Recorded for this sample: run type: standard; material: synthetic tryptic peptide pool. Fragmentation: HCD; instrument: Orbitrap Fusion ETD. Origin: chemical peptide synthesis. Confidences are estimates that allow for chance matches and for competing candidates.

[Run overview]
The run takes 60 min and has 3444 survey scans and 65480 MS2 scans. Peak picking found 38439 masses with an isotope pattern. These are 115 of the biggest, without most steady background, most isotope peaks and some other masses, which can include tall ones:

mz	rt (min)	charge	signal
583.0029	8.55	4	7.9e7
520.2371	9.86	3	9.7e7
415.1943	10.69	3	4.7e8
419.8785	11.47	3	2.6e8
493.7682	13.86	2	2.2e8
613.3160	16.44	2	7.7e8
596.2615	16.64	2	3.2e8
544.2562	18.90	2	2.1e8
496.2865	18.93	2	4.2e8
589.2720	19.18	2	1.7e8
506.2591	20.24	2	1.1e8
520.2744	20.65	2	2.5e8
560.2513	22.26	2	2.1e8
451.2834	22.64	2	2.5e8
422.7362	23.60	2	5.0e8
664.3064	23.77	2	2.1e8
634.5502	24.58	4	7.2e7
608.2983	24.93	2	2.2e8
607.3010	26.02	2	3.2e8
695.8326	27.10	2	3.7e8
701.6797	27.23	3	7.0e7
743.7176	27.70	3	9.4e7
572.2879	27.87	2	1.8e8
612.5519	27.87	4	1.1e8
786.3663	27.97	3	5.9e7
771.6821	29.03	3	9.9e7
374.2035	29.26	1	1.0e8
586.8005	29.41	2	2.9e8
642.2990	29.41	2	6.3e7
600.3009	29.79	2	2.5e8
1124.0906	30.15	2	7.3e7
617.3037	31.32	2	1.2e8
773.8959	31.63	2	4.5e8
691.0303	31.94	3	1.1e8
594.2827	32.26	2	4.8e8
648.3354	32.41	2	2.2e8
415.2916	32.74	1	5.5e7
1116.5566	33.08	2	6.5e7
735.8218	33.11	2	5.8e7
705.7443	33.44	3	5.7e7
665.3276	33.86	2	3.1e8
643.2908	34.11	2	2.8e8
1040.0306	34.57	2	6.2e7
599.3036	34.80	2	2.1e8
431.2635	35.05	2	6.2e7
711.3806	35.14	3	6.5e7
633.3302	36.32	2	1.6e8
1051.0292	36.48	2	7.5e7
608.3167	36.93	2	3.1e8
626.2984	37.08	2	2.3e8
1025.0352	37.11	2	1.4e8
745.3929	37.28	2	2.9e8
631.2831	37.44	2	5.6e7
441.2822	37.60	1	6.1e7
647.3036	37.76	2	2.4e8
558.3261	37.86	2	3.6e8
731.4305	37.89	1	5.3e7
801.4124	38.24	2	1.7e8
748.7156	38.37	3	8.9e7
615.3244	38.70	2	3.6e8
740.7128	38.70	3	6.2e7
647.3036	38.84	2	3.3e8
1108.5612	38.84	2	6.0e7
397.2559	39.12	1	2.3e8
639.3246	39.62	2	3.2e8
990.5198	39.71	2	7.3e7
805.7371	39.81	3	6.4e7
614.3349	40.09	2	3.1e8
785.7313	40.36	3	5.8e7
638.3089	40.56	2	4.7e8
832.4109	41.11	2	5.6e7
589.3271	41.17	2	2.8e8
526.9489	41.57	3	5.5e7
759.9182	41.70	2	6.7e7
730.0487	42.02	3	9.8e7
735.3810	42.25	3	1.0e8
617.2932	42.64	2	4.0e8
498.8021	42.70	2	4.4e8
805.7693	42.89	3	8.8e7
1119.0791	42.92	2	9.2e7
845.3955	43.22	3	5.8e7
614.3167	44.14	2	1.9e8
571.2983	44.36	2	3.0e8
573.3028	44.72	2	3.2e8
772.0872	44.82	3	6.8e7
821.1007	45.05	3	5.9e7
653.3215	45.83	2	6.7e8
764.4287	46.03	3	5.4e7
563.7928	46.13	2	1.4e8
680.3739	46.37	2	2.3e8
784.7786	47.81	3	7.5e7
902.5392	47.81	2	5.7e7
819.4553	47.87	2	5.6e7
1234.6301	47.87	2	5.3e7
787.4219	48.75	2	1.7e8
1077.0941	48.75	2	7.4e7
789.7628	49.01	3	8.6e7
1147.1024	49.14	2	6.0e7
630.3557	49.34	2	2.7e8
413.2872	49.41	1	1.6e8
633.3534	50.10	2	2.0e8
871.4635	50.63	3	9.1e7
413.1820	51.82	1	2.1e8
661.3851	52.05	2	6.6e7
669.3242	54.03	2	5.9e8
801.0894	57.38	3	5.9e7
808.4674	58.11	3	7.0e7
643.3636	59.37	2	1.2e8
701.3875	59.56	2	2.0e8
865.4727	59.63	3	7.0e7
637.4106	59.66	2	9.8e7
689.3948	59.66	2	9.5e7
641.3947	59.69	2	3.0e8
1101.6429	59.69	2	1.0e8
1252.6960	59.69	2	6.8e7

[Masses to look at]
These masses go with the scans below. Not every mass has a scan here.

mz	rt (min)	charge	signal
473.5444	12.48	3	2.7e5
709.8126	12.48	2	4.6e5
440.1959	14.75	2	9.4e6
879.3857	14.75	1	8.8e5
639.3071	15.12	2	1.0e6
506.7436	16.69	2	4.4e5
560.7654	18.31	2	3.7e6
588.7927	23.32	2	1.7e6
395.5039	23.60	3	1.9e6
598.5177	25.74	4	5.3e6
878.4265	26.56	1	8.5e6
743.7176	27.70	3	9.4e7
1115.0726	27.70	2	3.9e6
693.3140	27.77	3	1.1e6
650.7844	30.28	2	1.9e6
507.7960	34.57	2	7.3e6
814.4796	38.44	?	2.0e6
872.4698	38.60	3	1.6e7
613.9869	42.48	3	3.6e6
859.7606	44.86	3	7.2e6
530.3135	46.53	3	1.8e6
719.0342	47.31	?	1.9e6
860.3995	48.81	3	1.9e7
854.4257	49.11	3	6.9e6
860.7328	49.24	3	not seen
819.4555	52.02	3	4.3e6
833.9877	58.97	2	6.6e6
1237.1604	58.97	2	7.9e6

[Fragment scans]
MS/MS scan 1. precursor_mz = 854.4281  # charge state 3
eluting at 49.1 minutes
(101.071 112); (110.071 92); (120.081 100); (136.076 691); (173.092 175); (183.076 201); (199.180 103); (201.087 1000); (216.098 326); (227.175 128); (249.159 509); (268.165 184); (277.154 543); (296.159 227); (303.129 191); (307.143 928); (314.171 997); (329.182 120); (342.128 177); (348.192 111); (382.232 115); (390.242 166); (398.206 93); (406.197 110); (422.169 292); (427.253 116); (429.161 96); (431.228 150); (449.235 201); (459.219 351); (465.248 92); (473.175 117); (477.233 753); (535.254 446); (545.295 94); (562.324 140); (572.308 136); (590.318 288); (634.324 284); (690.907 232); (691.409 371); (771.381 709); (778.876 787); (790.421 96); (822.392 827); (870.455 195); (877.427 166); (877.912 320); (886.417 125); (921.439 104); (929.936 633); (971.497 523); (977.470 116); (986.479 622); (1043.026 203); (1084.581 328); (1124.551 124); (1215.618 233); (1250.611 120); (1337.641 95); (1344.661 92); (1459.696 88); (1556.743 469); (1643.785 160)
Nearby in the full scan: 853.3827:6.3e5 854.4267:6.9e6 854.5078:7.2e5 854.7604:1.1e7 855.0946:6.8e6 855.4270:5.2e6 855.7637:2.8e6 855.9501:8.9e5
Peptide: EAIYILSQSPDEMLTVHVLDC[Carbamidomethyl]K - 0.99
Annotated peaks:
101.071,immonium Q
110.071,immonium H
136.076,immonium Y
173.092,a2
183.076,b2-H2O
199.180,internal IL-CO
201.087,b2
216.098,internal SQ
227.175,internal IL
249.159,internal IY-CO
277.154,internal IY
296.159,b3-H2O
303.129,internal SQS
307.143,y2
314.171,b3
329.182,internal LSQ
342.128,internal PDE
348.192,internal AIY
390.242,internal IYI
422.169,y3
429.161,internal SPDE
449.235,a4
459.219,b4-H2O
465.248,internal HVLD
473.175,internal PDEM
477.233,b4
535.254,y4
562.324,a5
572.308,b5-H2O
590.318,b5
634.324,y5
771.381,y6
778.876,y13++
822.392,y14++
870.455,y7
877.912,y15-NH3++
886.417,y15++
929.936,y16++
971.497,y8
977.470,y17-H2O++
986.479,y17++
1043.026,y18++
1084.581,y9
1124.551,y19++
1215.618,y10
1344.661,y11
1459.696,y12
1556.743,y13
1643.785,y14

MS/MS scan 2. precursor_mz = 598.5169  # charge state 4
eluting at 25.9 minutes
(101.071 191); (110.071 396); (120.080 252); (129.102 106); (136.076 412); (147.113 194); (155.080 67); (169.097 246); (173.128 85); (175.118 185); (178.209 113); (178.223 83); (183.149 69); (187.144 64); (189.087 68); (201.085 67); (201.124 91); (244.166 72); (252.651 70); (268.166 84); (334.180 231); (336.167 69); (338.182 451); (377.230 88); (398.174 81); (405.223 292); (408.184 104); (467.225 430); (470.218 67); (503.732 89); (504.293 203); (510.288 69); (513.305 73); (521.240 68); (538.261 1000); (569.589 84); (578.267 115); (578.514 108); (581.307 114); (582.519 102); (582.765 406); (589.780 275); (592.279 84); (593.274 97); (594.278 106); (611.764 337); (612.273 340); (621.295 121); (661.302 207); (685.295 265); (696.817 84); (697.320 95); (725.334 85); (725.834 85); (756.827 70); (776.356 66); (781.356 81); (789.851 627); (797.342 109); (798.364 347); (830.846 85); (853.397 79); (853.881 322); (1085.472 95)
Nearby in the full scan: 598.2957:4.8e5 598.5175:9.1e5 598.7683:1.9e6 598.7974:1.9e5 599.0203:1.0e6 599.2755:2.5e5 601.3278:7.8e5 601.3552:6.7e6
Peptide: PAVHVYMDGDHVAGEQM[Oxidation]AEYR - 0.99
Annotated peaks:
101.071,immonium Q
110.071,immonium H
136.076,immonium Y
169.097,b2
175.118,y1
201.085,internal AE
252.651,b5++
268.166,b3
334.180,b6++
338.182,y2
377.230,a4
398.174,y6-H2O++
405.223,b4
408.184,b11+++
467.225,y3
504.293,b5
521.240,y4-NH3
538.261,y4
569.589,b16+++
582.519,p-CH4SO++++
611.764,b11++
612.273,b11++ isotope
621.295,y5-CH4SO
661.302,b12++
685.295,y5
696.817,b13++
697.320,b13++ isotope
725.334,b14++
725.834,b14++ isotope
789.851,b15++
797.342,y14++
853.881,b16++
1085.472,b10

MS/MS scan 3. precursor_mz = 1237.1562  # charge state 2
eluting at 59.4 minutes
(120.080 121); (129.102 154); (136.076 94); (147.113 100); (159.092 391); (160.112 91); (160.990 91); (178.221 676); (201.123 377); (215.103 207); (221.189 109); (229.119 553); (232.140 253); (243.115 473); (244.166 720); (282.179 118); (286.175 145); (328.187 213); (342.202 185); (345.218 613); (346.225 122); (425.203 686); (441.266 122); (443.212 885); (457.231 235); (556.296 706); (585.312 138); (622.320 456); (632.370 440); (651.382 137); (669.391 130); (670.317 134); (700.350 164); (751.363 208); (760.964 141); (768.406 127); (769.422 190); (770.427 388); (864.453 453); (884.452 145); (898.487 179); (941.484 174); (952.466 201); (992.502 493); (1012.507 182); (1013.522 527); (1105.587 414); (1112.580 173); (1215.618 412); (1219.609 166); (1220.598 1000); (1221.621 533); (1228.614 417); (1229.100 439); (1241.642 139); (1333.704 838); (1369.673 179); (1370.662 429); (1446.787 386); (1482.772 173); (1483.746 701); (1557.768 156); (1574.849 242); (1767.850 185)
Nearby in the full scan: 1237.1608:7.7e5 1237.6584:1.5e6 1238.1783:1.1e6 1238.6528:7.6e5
Peptide: EVVDILTEQLLDIQLENYTPK - 0.99
Annotated peaks:
129.102,y1-H2O
136.076,immonium Y
147.113,y1
201.123,a2
215.103,internal VD
229.119,b2
244.166,y2
328.187,b3
342.202,internal DIL
345.218,y3
346.225,y3 isotope
425.203,b4-H2O
441.266,internal VDIL
443.212,b4
556.296,b5
622.320,y5
651.382,b6-H2O
669.391,b6
751.363,y6
770.427,b7
864.453,y7
992.502,y8
1105.587,y9
1220.598,y10
1221.621,y10 isotope
1333.704,y11
1446.787,y12
1574.849,y13

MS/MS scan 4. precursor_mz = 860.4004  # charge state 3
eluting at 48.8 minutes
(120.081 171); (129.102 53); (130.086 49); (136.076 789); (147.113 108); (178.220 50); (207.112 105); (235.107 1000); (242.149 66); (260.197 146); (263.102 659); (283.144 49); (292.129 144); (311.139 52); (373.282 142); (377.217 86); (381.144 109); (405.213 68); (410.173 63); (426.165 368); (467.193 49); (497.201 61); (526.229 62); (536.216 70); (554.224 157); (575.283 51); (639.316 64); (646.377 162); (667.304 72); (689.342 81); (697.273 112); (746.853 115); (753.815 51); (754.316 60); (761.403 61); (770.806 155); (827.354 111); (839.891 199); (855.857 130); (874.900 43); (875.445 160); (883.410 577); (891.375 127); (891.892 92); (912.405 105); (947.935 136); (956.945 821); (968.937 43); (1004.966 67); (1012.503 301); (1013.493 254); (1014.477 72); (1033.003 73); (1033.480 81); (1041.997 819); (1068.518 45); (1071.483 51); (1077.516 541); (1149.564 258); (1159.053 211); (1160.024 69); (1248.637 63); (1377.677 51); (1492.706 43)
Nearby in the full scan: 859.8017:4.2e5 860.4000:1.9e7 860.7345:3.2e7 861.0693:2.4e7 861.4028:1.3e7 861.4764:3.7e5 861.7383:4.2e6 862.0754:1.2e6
Peptide: DFYAGLFSWDEVHHNDASDLLK - 0.99
Annotated peaks:
120.081,immonium F
129.102,y1-H2O
130.086,y1-NH3
136.076,immonium Y
147.113,y1
235.107,a2
242.149,internal AGL
260.197,y2
263.102,b2
283.144,internal FY-CO
292.129,internal YAG
311.139,internal FY
373.282,y3
405.213,internal YAGL
426.165,b3
497.201,b4
526.229,a5
536.216,b5-H2O
554.224,b5
575.283,y10++
639.316,a6
646.377,y6
667.304,b6
689.342,y12++
746.853,y13++
761.403,y7
839.891,y14++
874.900,y15-NH3++
875.445,y8
883.410,y15++
947.935,y16-H2O++
956.945,y16++
1004.966,y17-NH3++
1012.503,y9
1013.493,y17++
1033.480,y18-NH3++
1041.997,y18++
1068.518,y19-H2O++
1077.516,y19++
1149.564,y10
1159.053,y20++
1248.637,y11
1377.677,y12
1492.706,y13

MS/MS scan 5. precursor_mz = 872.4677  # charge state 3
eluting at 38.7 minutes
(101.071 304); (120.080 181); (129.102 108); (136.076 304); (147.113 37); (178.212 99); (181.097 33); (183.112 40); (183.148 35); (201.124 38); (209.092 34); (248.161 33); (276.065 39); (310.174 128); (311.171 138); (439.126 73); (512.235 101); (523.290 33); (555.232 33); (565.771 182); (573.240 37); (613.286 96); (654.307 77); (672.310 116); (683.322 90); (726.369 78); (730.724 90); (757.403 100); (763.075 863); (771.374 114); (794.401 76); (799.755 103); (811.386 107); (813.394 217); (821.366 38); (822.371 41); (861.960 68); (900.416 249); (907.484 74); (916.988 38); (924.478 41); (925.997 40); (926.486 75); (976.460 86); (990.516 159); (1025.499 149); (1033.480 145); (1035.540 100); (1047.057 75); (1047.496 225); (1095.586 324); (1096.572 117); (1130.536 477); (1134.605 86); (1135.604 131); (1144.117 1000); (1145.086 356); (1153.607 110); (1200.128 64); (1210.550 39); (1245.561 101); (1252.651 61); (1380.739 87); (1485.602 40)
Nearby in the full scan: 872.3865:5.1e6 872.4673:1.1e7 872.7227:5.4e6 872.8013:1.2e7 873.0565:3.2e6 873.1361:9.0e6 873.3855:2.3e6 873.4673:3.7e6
Peptide: LSQPPLEQTQLQVKTLQC[Carbamidomethyl]FQTK - 0.99
Annotated peaks:
101.071,immonium Q
120.080,immonium F
129.102,y1-H2O
147.113,y1
183.112,b2-H2O
201.124,b2
248.161,y2
311.171,b3-H2O
523.290,b5
683.322,y5
763.075,y19+++
811.386,y6
861.960,y14++
916.988,y15-H2O++
924.478,y7
925.997,y15++
926.486,y15++ isotope
990.516,y16++
1025.499,y8
1047.057,b18++
1095.586,y18++
1135.604,y9-H2O
1144.117,y19++
1153.607,y9
1252.651,y10
1380.739,y11

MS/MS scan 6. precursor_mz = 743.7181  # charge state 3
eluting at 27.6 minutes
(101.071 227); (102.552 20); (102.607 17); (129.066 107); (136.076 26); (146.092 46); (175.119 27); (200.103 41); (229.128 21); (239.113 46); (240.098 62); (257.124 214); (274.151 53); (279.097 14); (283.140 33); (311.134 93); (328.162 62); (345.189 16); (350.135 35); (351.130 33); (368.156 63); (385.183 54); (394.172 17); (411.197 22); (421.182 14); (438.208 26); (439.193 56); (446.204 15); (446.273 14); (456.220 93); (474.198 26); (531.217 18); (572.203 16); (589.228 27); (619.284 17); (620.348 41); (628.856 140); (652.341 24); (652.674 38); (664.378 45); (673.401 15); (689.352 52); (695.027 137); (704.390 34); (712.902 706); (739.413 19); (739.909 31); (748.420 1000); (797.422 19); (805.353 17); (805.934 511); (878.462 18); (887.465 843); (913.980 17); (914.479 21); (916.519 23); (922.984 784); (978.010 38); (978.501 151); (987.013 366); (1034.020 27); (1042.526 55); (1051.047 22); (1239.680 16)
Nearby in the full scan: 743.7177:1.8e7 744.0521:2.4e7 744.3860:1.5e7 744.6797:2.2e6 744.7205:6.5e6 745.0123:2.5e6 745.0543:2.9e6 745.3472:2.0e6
Peptide: GAQQAYDAPAPSRGSVQVALSR - 0.99
Annotated peaks:
101.071,a2
129.066,b2
136.076,immonium Y
175.119,y1
200.103,internal AQ
229.128,a3
239.113,b3-H2O
240.098,b3-NH3
257.124,b3
279.097,internal YD
328.162,internal AQQ
350.135,internal AYD
368.156,b4-NH3
385.183,b4
438.208,b5-H2O
439.193,b5-NH3
446.273,y4
456.220,b5
619.284,b6
620.348,y12-NH3++
628.856,y12++
664.378,y13++
673.401,y6
704.390,y14-NH3++
712.902,y14++
739.413,y15-H2O++
739.909,y15-NH3++
748.420,y15++
797.422,y16-NH3++
805.353,b8
805.934,y16++
878.462,y17-H2O++
887.465,y17++
913.980,y18-H2O++
914.479,y18-NH3++
916.519,y9
922.984,y18++
978.010,y19-H2O++
978.501,y19-NH3++
987.013,y19++
1042.526,y20-NH3++
1051.047,y20++
1239.680,y12-NH3

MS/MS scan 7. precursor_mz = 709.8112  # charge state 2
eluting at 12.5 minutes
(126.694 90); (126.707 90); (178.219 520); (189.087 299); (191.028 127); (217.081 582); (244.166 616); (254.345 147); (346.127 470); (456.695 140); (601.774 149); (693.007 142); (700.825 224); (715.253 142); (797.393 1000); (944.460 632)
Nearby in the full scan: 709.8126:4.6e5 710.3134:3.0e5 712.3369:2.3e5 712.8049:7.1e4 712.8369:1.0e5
Peptide: SEEEFSNQSHPK - 0.90
Annotated peaks:
189.087,a2
217.081,b2
244.166,y2
346.127,b3
601.774,y10++
797.393,y7
944.460,y8

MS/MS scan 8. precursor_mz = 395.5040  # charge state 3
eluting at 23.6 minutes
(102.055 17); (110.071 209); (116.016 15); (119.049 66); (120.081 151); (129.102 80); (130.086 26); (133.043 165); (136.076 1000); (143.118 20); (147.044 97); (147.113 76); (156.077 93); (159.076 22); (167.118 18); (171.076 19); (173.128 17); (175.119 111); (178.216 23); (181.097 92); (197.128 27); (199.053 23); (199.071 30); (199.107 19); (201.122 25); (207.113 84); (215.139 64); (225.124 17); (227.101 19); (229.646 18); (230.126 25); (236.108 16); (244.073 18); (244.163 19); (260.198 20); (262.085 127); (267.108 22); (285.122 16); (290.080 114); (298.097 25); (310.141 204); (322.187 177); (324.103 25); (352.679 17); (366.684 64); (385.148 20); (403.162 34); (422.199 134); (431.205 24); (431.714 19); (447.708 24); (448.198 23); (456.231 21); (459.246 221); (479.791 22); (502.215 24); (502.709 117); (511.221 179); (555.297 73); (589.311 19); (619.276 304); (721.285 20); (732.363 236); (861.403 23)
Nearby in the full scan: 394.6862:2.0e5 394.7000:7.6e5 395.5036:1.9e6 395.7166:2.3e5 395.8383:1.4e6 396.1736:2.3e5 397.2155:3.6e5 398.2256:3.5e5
Peptide: YC[Carbamidomethyl]ELC[Carbamidomethyl]HFR - 0.99
Annotated peaks:
102.055,immonium E
110.071,immonium H
120.081,immonium F
133.043,immonium C(cam)
136.076,immonium Y
175.119,y1
230.126,y3++
262.085,internal C[Carbamidomethyl]E-CO
290.080,internal C[Carbamidomethyl]E
298.097,internal C[Carbamidomethyl]H
310.141,y4++
322.187,y2
324.103,b2
366.684,y5++
385.148,internal C[Carbamidomethyl]EL-H2O
403.162,internal C[Carbamidomethyl]EL
422.199,y6-H2O++
431.205,y6++
431.714,y6++ isotope
459.246,y3
502.215,y7-H2O++
502.709,y7-NH3++
511.221,y7++
619.276,y4
732.363,y5
861.403,y6

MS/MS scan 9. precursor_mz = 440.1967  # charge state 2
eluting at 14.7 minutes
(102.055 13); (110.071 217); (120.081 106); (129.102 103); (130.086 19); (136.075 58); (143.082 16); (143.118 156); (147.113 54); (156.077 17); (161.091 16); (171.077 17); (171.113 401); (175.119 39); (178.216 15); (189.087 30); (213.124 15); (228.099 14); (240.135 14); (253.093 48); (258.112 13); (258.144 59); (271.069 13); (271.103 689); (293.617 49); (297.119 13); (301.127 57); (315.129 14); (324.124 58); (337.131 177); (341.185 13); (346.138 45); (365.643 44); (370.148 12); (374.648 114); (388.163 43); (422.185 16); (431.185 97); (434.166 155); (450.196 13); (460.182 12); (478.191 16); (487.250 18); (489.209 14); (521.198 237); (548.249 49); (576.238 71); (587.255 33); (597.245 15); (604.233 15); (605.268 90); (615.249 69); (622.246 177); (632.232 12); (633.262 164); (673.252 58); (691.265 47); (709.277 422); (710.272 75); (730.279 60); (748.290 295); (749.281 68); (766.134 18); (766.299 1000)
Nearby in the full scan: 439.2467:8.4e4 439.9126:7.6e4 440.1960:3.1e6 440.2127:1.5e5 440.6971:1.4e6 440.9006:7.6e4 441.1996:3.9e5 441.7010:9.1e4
Peptide: LGSTSYHD - 0.99
Annotated peaks:
110.071,immonium H
136.075,immonium Y
143.118,a2
161.091,internal ST-CO
171.077,internal ST-H2O
171.113,b2
189.087,internal ST
240.135,b3-H2O
253.093,y2-H2O
258.144,b3
271.103,y2
301.127,internal YH
341.185,b4-H2O
346.138,y6-H2O++
370.148,internal SYH-H2O
374.648,y7-H2O++
388.163,internal SYH
431.185,p-H2O++
434.166,y3
489.209,internal TSYH
521.198,y4
604.233,y5-H2O
622.246,y5
691.265,y6-H2O
709.277,y6
710.272,y6 isotope
748.290,y7-H2O
749.281,y7-H2O isotope
766.299,y7

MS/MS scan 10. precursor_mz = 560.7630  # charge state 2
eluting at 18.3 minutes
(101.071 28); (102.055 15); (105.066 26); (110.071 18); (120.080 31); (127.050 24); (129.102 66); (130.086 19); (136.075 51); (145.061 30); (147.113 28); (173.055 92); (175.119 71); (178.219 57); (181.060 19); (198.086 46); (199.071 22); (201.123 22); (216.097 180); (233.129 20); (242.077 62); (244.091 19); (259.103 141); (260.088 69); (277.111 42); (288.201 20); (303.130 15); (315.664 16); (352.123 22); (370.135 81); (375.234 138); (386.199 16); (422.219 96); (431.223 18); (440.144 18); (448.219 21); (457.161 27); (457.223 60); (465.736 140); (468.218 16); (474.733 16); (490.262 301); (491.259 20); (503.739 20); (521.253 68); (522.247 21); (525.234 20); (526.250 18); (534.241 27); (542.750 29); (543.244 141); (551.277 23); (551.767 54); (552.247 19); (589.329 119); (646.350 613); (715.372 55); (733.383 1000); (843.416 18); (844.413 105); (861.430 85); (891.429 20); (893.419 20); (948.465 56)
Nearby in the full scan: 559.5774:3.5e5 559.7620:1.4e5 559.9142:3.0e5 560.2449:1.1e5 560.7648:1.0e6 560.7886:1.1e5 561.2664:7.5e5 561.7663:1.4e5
Peptide: GDSQSGVDSLR - 0.99
Annotated peaks:
101.071,immonium Q
145.061,a2
173.055,b2
175.119,y1
198.086,internal SQ-H2O
201.123,internal SL
216.097,internal SQ
242.077,b3-H2O
260.088,b3
288.201,y2
303.130,internal SQS
370.135,b4-H2O
375.234,y3
422.219,y8-H2O++
431.223,y8++
457.161,b5-H2O
465.736,y9-H2O++
474.733,y9++
490.262,y4
491.259,y4 isotope
551.767,p-H2O++
552.247,p-NH3++
589.329,y5
646.350,y6
715.372,y7-H2O
733.383,y7
844.413,y8-NH3
861.430,y8
948.465,y9

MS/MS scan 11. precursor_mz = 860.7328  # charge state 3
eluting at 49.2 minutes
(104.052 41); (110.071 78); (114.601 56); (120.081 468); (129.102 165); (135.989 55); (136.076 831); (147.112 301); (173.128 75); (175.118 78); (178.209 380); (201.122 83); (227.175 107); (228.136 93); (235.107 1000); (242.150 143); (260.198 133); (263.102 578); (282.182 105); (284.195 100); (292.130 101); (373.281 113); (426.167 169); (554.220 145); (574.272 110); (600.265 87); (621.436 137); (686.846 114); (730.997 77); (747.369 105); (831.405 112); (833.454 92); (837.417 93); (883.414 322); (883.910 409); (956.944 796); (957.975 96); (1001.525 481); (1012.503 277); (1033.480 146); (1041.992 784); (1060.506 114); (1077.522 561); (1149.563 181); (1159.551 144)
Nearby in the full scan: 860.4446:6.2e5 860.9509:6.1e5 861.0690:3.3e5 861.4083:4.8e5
Peptide: DFYAGLFSWDEVHHNDASDLLK as its M+1 isotope - 0.90
Annotated peaks:
110.071,immonium H
120.081,immonium F
129.102,y1-H2O
136.076,immonium Y
147.112,y1
227.175,internal LL
235.107,a2
242.150,internal AGL
260.198,y2
263.102,b2
292.130,internal YAG
373.281,y3
426.167,b3
554.220,b5
883.414,y15++
883.910,y15++ isotope
956.944,y16++
1012.503,y9
1033.480,y18-NH3++
1041.992,y18++
1077.522,y19++
1149.563,y10

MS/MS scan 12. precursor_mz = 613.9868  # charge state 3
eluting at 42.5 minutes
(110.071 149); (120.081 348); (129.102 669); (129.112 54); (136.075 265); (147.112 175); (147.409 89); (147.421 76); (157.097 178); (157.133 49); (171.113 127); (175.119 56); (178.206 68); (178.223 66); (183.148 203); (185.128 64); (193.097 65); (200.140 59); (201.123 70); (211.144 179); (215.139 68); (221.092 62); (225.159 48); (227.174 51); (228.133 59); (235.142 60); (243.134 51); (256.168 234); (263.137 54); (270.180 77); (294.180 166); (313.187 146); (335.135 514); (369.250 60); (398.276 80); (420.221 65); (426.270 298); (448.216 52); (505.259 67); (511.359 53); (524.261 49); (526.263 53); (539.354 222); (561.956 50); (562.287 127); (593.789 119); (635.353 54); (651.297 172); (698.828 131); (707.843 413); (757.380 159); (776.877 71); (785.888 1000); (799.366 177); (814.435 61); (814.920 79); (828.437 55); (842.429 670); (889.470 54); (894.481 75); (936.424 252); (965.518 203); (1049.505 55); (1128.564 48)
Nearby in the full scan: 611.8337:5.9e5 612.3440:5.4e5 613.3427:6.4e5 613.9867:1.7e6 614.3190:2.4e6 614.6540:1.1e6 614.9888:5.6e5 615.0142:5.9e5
Peptide: GVLGVLDHLHGTDTMFK - 0.99
Annotated peaks:
110.071,immonium H
120.081,immonium F
129.102,a2
147.112,y1
157.097,b2
171.113,internal LG
270.180,b3
294.180,y2
369.250,internal VLGV
398.276,a5
426.270,b5
511.359,a6
524.261,y14+++
526.263,y4
539.354,b6
561.956,y15+++
593.789,y10++
651.297,y11++
698.828,y12-H2O++
707.843,y12++
757.380,y13++
776.877,y14-H2O++
785.888,y14++
799.366,y7
842.429,y15++
936.424,y8
1049.505,y9

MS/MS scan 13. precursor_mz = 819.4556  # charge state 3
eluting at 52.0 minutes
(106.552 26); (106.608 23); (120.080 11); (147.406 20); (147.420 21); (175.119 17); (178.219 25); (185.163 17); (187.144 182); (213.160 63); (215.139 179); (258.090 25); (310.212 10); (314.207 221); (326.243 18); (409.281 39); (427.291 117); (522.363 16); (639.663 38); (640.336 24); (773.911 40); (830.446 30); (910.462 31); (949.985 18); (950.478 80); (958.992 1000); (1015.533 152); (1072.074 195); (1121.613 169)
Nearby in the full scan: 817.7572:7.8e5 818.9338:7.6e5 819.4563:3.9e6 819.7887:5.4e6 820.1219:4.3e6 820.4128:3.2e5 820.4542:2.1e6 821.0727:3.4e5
Peptide: TIVLIPC[Carbamidomethyl]IGVLEQNNFSLNRR - 0.90
Annotated peaks:
120.080,immonium F
175.119,y1
185.163,internal IV-CO
187.144,a2
213.160,internal IV
215.139,b2
258.090,internal PC[Carbamidomethyl]
314.207,b3
326.243,internal IVL
409.281,b4-H2O
427.291,b4
522.363,b5-H2O
773.911,y13++
830.446,y14++
910.462,y15++
949.985,y16-H2O++
950.478,y16-NH3++
958.992,y16++
1015.533,y17++
1072.074,y18++
1121.613,y19++

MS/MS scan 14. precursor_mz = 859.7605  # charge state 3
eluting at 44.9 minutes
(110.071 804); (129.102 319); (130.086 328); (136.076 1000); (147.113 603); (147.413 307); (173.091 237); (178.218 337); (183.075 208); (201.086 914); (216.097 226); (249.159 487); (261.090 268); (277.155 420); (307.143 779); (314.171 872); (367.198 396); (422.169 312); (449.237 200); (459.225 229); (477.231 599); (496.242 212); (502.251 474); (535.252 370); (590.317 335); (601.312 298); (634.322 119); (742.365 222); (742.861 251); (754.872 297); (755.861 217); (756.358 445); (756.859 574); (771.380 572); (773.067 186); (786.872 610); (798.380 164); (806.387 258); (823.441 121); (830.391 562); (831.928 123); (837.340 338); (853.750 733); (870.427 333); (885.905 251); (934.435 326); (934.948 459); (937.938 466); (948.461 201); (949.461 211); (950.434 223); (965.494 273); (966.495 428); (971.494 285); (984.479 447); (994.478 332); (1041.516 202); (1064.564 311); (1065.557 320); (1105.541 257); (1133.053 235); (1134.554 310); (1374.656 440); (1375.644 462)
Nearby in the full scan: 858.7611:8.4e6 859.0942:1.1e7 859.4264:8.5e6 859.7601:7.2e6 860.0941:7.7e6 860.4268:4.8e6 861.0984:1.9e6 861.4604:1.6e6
Against scan 1, this peptide measures about 16.00 Da heavier. Shared peaks include that scan's b4, b5, y2, y3, y4, y5, y6 and y8. Moved by the same mass, divided by the ion's charge: that scan's y13++ to 786.872, y14++ to 830.391, y16++ to 937.938, y17++ to 994.478.
Peptide: EAIYILSQSPDEM[Oxidation]LTVHVLDC[Carbamidomethyl]K - 0.99
Annotated peaks:
110.071,immonium H
129.102,y1-H2O
130.086,y1-NH3
136.076,immonium Y
147.113,y1
173.091,a2
183.075,b2-H2O
201.086,b2
216.097,internal SQ
249.159,internal IY-CO
277.155,internal IY
307.143,y2
314.171,b3
422.169,y3
449.237,a4
459.225,b4-H2O
477.231,b4
535.252,y4
590.317,b5
634.322,y5
754.872,y13-CH4SO++
771.380,y6
786.872,y13++
798.380,y14-CH4SO++
830.391,y14++
853.750,p-H2O+++
885.905,y15-NH3++
937.938,y16++
971.494,y8
994.478,y17++
Probably co-isolated: MEANSGRLASELNHVQEVLEGYK [z=3] - b2 261.090, y3 367.198, y4 496.242, y8 965.494, y9 1064.564

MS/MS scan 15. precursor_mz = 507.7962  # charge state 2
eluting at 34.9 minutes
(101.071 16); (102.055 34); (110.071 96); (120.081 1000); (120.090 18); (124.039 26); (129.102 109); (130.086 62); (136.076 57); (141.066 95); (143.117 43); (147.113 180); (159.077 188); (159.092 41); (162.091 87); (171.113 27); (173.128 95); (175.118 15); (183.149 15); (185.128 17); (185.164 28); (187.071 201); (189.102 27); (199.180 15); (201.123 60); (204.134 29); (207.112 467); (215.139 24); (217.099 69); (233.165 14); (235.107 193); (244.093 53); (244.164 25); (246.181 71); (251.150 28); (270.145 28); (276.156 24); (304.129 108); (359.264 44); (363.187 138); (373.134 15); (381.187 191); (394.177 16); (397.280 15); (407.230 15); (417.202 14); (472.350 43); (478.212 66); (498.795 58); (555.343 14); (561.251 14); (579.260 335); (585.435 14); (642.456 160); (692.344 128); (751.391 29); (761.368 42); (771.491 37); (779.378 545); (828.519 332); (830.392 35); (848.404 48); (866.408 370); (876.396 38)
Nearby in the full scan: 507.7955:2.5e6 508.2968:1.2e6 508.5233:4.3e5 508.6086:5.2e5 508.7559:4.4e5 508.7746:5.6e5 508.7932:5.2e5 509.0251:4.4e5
Peptide: GEGEGLLIVK - 0.99
Annotated peaks:
102.055,immonium E
129.102,y1-H2O
130.086,y1-NH3
147.113,y1
159.077,a2
187.071,b2
244.093,b3
246.181,y2
359.264,y3
373.134,b4
397.280,internal GLLI
472.350,y4
498.795,p-H2O++
585.435,y5
642.456,y6
751.391,b8-H2O
771.491,y7
828.519,y8

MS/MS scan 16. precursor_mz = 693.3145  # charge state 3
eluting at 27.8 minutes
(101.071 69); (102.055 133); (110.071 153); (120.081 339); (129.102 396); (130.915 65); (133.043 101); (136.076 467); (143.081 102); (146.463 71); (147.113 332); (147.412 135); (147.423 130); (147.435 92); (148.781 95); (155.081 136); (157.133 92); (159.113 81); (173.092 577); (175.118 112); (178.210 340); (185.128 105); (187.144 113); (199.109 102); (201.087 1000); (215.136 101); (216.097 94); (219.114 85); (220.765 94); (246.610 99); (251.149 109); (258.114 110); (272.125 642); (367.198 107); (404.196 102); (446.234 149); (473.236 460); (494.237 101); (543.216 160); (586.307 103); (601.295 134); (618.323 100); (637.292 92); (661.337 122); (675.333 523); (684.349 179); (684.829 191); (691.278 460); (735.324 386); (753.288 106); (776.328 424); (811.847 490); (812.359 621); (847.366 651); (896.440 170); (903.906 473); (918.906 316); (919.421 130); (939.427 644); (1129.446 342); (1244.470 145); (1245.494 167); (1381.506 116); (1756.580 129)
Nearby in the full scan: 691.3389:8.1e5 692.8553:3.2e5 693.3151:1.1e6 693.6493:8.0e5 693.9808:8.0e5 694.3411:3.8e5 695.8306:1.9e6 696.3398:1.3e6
Peptide: EAALAAGLHDAC[Carbamidomethyl]YSSDEAAR - 0.99
Annotated peaks:
102.055,a1
110.071,immonium H
133.043,immonium C(cam)
136.076,immonium Y
143.081,internal AA
157.133,internal AL-CO
173.092,a2
175.118,y1
185.128,internal AL
201.087,b2
251.149,internal LH
272.125,b3
367.198,b4-H2O
446.234,y4
691.278,y12++
735.324,y7
776.328,y14++
811.847,y15++
812.359,y15++ isotope
847.366,y16++
903.906,y17++
939.427,y18++
1129.446,y10
1244.470,y11
1245.494,y11 isotope

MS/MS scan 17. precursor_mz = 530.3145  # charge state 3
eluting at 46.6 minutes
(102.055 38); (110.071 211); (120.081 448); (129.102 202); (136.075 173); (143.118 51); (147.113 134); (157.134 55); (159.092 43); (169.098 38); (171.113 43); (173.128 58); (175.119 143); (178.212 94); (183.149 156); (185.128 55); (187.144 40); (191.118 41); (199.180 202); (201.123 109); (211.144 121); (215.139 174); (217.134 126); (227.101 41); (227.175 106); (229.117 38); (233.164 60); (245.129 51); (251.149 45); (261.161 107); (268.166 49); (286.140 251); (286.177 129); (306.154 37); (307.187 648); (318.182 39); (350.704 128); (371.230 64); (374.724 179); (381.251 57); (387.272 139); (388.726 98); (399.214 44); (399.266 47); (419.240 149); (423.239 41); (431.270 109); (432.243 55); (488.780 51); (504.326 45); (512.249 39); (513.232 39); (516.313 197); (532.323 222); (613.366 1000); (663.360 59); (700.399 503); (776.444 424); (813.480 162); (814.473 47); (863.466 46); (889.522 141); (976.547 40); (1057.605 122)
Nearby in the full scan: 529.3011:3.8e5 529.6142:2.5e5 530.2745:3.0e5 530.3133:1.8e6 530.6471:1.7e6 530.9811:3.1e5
Peptide: LPAHLPFLSPEVLR - 0.99
Annotated peaks:
102.055,immonium E
110.071,immonium H
120.081,immonium F
169.098,internal PA
173.128,internal LS-CO
175.119,y1
183.149,a2
201.123,internal LS
211.144,b2
217.134,internal PF-CO
227.101,internal PE
229.117,internal EV
233.164,internal FL-CO
245.129,internal PF
251.149,internal HL
261.161,internal FL
306.154,internal PAH
307.187,y5++
350.704,y6++
387.272,y3
388.726,b7++
419.240,b4
488.780,b9++
504.326,a5
516.313,y4
532.323,b5
613.366,y5
663.360,internal PAHLPF
700.399,y6
776.444,b7
813.480,y7
814.473,y7 isotope
889.522,b8
1057.605,y9

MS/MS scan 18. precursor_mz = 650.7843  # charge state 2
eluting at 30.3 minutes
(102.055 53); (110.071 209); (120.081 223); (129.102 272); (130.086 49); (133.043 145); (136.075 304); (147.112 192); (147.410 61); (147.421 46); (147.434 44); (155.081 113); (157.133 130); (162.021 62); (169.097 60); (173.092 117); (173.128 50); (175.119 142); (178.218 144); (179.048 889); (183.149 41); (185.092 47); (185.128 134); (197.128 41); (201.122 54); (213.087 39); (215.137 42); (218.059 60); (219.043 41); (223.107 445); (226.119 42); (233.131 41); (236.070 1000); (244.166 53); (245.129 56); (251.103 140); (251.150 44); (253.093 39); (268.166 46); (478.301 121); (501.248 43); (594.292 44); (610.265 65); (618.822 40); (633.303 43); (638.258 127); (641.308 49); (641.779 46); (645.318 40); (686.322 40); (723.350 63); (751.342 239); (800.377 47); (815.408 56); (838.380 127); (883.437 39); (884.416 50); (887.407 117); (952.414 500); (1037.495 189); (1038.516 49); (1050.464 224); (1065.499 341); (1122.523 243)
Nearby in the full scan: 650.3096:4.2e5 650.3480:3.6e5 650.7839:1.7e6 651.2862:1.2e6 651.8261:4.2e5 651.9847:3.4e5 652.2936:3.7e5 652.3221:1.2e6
Peptide: SYYSHLSGGLGC[Carbamidomethyl] - 0.99
Annotated peaks:
110.071,immonium H
133.043,immonium C(cam)
136.075,immonium Y
173.128,internal LS-CO
179.048,y1
201.122,internal LS
218.059,y2-H2O
223.107,a2
236.070,y2
251.103,b2
251.150,internal HL
501.248,internal YSHL
610.265,a5
638.258,b5
641.779,p-H2O++
723.350,a6
751.342,b6
800.377,y8
838.380,b7
887.407,y9
952.414,b9
1037.495,a10
1038.516,a10 isotope
1050.464,y10
1065.499,b10
1122.523,b11

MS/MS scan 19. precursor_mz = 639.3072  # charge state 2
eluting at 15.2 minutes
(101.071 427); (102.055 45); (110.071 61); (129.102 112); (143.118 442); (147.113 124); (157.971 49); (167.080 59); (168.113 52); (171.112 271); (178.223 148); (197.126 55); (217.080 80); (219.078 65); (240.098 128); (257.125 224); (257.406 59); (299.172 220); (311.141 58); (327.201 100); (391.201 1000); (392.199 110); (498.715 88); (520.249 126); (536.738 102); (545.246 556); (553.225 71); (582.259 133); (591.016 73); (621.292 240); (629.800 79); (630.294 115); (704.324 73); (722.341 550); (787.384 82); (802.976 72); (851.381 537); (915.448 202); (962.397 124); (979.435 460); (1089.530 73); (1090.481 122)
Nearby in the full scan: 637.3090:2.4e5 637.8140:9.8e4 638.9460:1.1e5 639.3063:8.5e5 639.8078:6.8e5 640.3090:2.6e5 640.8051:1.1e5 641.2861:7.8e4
Peptide: GLQQETTEPM[Oxidation]K - 0.99
Annotated peaks:
101.071,immonium Q
102.055,immonium E
129.102,y1-H2O
143.118,a2
147.113,y1
171.112,b2
257.125,internal QQ
299.172,b3
327.201,y3-CH4SO
391.201,y3
392.199,y3 isotope
520.249,y4
545.246,y9-H2O++
621.292,y5
630.294,p-H2O++
704.324,y6-H2O
722.341,y6
787.384,y7-CH4SO
851.381,y7
915.448,y8-CH4SO
979.435,y8
1090.481,y9-NH3

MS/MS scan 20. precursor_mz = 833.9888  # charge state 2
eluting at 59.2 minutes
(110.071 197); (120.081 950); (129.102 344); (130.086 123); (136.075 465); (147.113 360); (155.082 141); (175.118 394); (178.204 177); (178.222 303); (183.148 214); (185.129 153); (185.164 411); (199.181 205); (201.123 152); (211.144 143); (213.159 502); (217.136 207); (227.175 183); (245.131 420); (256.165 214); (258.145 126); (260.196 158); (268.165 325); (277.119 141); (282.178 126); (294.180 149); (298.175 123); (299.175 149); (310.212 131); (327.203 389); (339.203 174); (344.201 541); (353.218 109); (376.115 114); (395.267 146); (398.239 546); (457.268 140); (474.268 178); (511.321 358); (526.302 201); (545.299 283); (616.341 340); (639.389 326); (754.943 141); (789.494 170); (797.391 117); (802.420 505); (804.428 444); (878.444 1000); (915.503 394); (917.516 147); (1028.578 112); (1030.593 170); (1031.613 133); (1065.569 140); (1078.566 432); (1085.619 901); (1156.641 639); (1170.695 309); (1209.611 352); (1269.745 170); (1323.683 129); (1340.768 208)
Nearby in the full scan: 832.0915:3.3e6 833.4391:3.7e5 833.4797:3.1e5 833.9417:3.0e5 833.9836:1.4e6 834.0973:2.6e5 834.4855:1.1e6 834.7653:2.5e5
Peptide: ALAAALAGILWAAGAAQK - 0.99
Annotated peaks:
129.102,y1-H2O
130.086,y1-NH3
147.113,y1
185.129,b2
256.165,b3
258.145,y2-NH3
327.203,b4
398.239,b5
474.268,y5
511.321,b6
545.299,y6
616.341,y7
639.389,b8
802.420,y8
915.503,y9
1028.578,y10
1085.619,y11
1156.641,y12
1340.768,y14

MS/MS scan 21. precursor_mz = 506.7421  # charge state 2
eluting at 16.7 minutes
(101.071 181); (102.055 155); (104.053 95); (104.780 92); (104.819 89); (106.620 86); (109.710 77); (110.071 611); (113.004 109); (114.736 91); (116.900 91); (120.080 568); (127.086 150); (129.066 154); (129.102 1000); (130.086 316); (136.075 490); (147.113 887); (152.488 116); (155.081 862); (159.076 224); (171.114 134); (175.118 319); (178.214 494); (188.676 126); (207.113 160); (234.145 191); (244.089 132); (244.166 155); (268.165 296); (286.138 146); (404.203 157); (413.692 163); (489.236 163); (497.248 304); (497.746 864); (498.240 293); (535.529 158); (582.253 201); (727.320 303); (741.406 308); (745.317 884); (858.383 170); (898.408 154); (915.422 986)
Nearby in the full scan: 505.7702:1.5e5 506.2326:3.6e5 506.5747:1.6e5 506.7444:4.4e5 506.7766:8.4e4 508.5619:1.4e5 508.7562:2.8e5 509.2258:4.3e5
Peptide: PGIYTSC[Carbamidomethyl]SK - 0.99
Annotated peaks:
127.086,a2
129.102,y1-H2O
130.086,y1-NH3
136.075,immonium Y
147.113,y1
155.081,b2
171.114,internal GI
234.145,y2
268.165,b3
582.253,y5
745.317,y6
915.422,y8

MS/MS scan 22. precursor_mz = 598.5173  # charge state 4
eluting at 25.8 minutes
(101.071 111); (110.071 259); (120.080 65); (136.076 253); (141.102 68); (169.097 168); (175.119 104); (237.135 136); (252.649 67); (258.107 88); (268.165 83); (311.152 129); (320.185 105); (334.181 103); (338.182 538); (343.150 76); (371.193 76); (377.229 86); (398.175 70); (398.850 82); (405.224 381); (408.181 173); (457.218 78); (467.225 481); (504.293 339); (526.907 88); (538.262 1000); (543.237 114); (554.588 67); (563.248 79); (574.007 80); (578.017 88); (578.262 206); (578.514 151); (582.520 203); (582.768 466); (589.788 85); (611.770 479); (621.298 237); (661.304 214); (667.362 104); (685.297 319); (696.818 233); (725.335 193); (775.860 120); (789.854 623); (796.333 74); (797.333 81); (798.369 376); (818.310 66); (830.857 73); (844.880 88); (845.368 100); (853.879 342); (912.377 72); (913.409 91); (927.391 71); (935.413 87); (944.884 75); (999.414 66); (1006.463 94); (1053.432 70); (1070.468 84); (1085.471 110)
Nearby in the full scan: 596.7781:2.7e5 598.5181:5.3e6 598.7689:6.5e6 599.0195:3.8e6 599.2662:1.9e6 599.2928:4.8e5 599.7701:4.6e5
The same precursor as scan 2 and at about the same time. Shared peaks include that scan's b15++, b16++, y1, y2, y3, y4, y5 and y14++.
Peptide: PAVHVYMDGDHVAGEQM[Oxidation]AEYR - 0.99
Annotated peaks:
101.071,immonium Q
110.071,immonium H
136.076,immonium Y
141.102,a2
169.097,b2
175.119,y1
237.135,internal VH
252.649,b5++
258.107,internal EQ
268.165,b3
311.152,y5-CH4SO++
334.181,b6++
338.182,y2
343.150,y5++
377.229,a4
398.175,y6-H2O++
405.224,b4
408.181,b11+++
457.218,b8++
467.225,y3
504.293,b5
526.907,b15+++
538.262,y4
543.237,b10++
582.520,p-CH4SO++++
582.768,p-CH4SO++++ isotope
611.770,b11++
621.298,y5-CH4SO
661.304,b12++
667.362,b6
685.297,y5
696.818,b13++
725.335,b14++
789.854,b15++
796.333,y6-NH3
797.333,y14++
844.880,b16-H2O++
845.368,b16-NH3++
853.879,b16++
927.391,b17++
935.413,y8-CH4SO
999.414,y8
1006.463,y9-CH4SO
1053.432,y9-NH3
1070.468,y9
1085.471,b10

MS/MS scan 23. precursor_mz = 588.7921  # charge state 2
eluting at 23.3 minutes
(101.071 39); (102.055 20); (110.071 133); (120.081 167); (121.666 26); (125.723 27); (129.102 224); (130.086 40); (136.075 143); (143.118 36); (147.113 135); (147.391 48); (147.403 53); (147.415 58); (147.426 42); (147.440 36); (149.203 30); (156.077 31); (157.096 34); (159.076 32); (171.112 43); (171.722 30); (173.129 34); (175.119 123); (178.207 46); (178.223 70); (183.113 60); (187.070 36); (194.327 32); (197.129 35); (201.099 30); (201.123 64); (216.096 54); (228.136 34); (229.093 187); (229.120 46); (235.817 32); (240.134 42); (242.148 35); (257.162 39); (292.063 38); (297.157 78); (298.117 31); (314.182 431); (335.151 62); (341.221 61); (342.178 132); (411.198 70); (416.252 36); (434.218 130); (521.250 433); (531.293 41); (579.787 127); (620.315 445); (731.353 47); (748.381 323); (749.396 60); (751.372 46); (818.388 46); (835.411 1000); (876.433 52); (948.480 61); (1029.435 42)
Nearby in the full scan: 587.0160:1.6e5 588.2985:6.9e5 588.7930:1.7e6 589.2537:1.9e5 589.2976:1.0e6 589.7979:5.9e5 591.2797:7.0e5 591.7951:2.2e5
Peptide: GGGGLSQVSVC[Carbamidomethyl]R - 0.99
Annotated peaks:
101.071,immonium Q
143.118,internal GL-CO
171.112,internal GL
173.129,internal LS-CO
175.119,y1
183.113,internal LS-H2O
201.099,a4
201.123,internal LS
216.096,internal SQ
228.136,internal QV
229.093,b4
314.182,a5
335.151,y2
342.178,b5
411.198,b6-H2O
434.218,y3
521.250,y4
579.787,p-H2O++
620.315,y5
731.353,y6-NH3
748.381,y6
749.396,y6 isotope
818.388,y7-NH3
835.411,y7

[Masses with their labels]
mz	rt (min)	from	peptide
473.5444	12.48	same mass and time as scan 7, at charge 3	SEEEFSNQSHPK
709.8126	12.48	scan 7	SEEEFSNQSHPK
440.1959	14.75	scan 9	LGSTSYHD
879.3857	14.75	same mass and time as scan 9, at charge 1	LGSTSYHD
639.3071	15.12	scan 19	GLQQETTEPM[Oxidation]K
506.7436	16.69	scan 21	PGIYTSC[Carbamidomethyl]SK
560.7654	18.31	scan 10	GDSQSGVDSLR
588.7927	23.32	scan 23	GGGGLSQVSVC[Carbamidomethyl]R
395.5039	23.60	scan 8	YC[Carbamidomethyl]ELC[Carbamidomethyl]HFR
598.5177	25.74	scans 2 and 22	PAVHVYMDGDHVAGEQM[Oxidation]AEYR
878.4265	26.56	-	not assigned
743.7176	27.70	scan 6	GAQQAYDAPAPSRGSVQVALSR
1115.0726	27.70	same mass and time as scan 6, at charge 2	GAQQAYDAPAPSRGSVQVALSR
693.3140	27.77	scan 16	EAALAAGLHDAC[Carbamidomethyl]YSSDEAAR
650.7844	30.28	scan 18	SYYSHLSGGLGC[Carbamidomethyl]
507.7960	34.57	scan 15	GEGEGLLIVK
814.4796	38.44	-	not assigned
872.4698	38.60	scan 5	LSQPPLEQTQLQVKTLQC[Carbamidomethyl]FQTK
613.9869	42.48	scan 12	GVLGVLDHLHGTDTMFK
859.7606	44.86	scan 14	EAIYILSQSPDEM[Oxidation]LTVHVLDC[Carbamidomethyl]K
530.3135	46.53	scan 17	LPAHLPFLSPEVLR
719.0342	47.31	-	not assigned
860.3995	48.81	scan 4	DFYAGLFSWDEVHHNDASDLLK
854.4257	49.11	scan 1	EAIYILSQSPDEMLTVHVLDC[Carbamidomethyl]K
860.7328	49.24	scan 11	DFYAGLFSWDEVHHNDASDLLK as its M+1 isotope
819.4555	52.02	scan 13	TIVLIPC[Carbamidomethyl]IGVLEQNNFSLNRR
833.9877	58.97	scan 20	ALAAALAGILWAAGAAQK
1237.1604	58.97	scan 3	EVVDILTEQLLDIQLENYTPK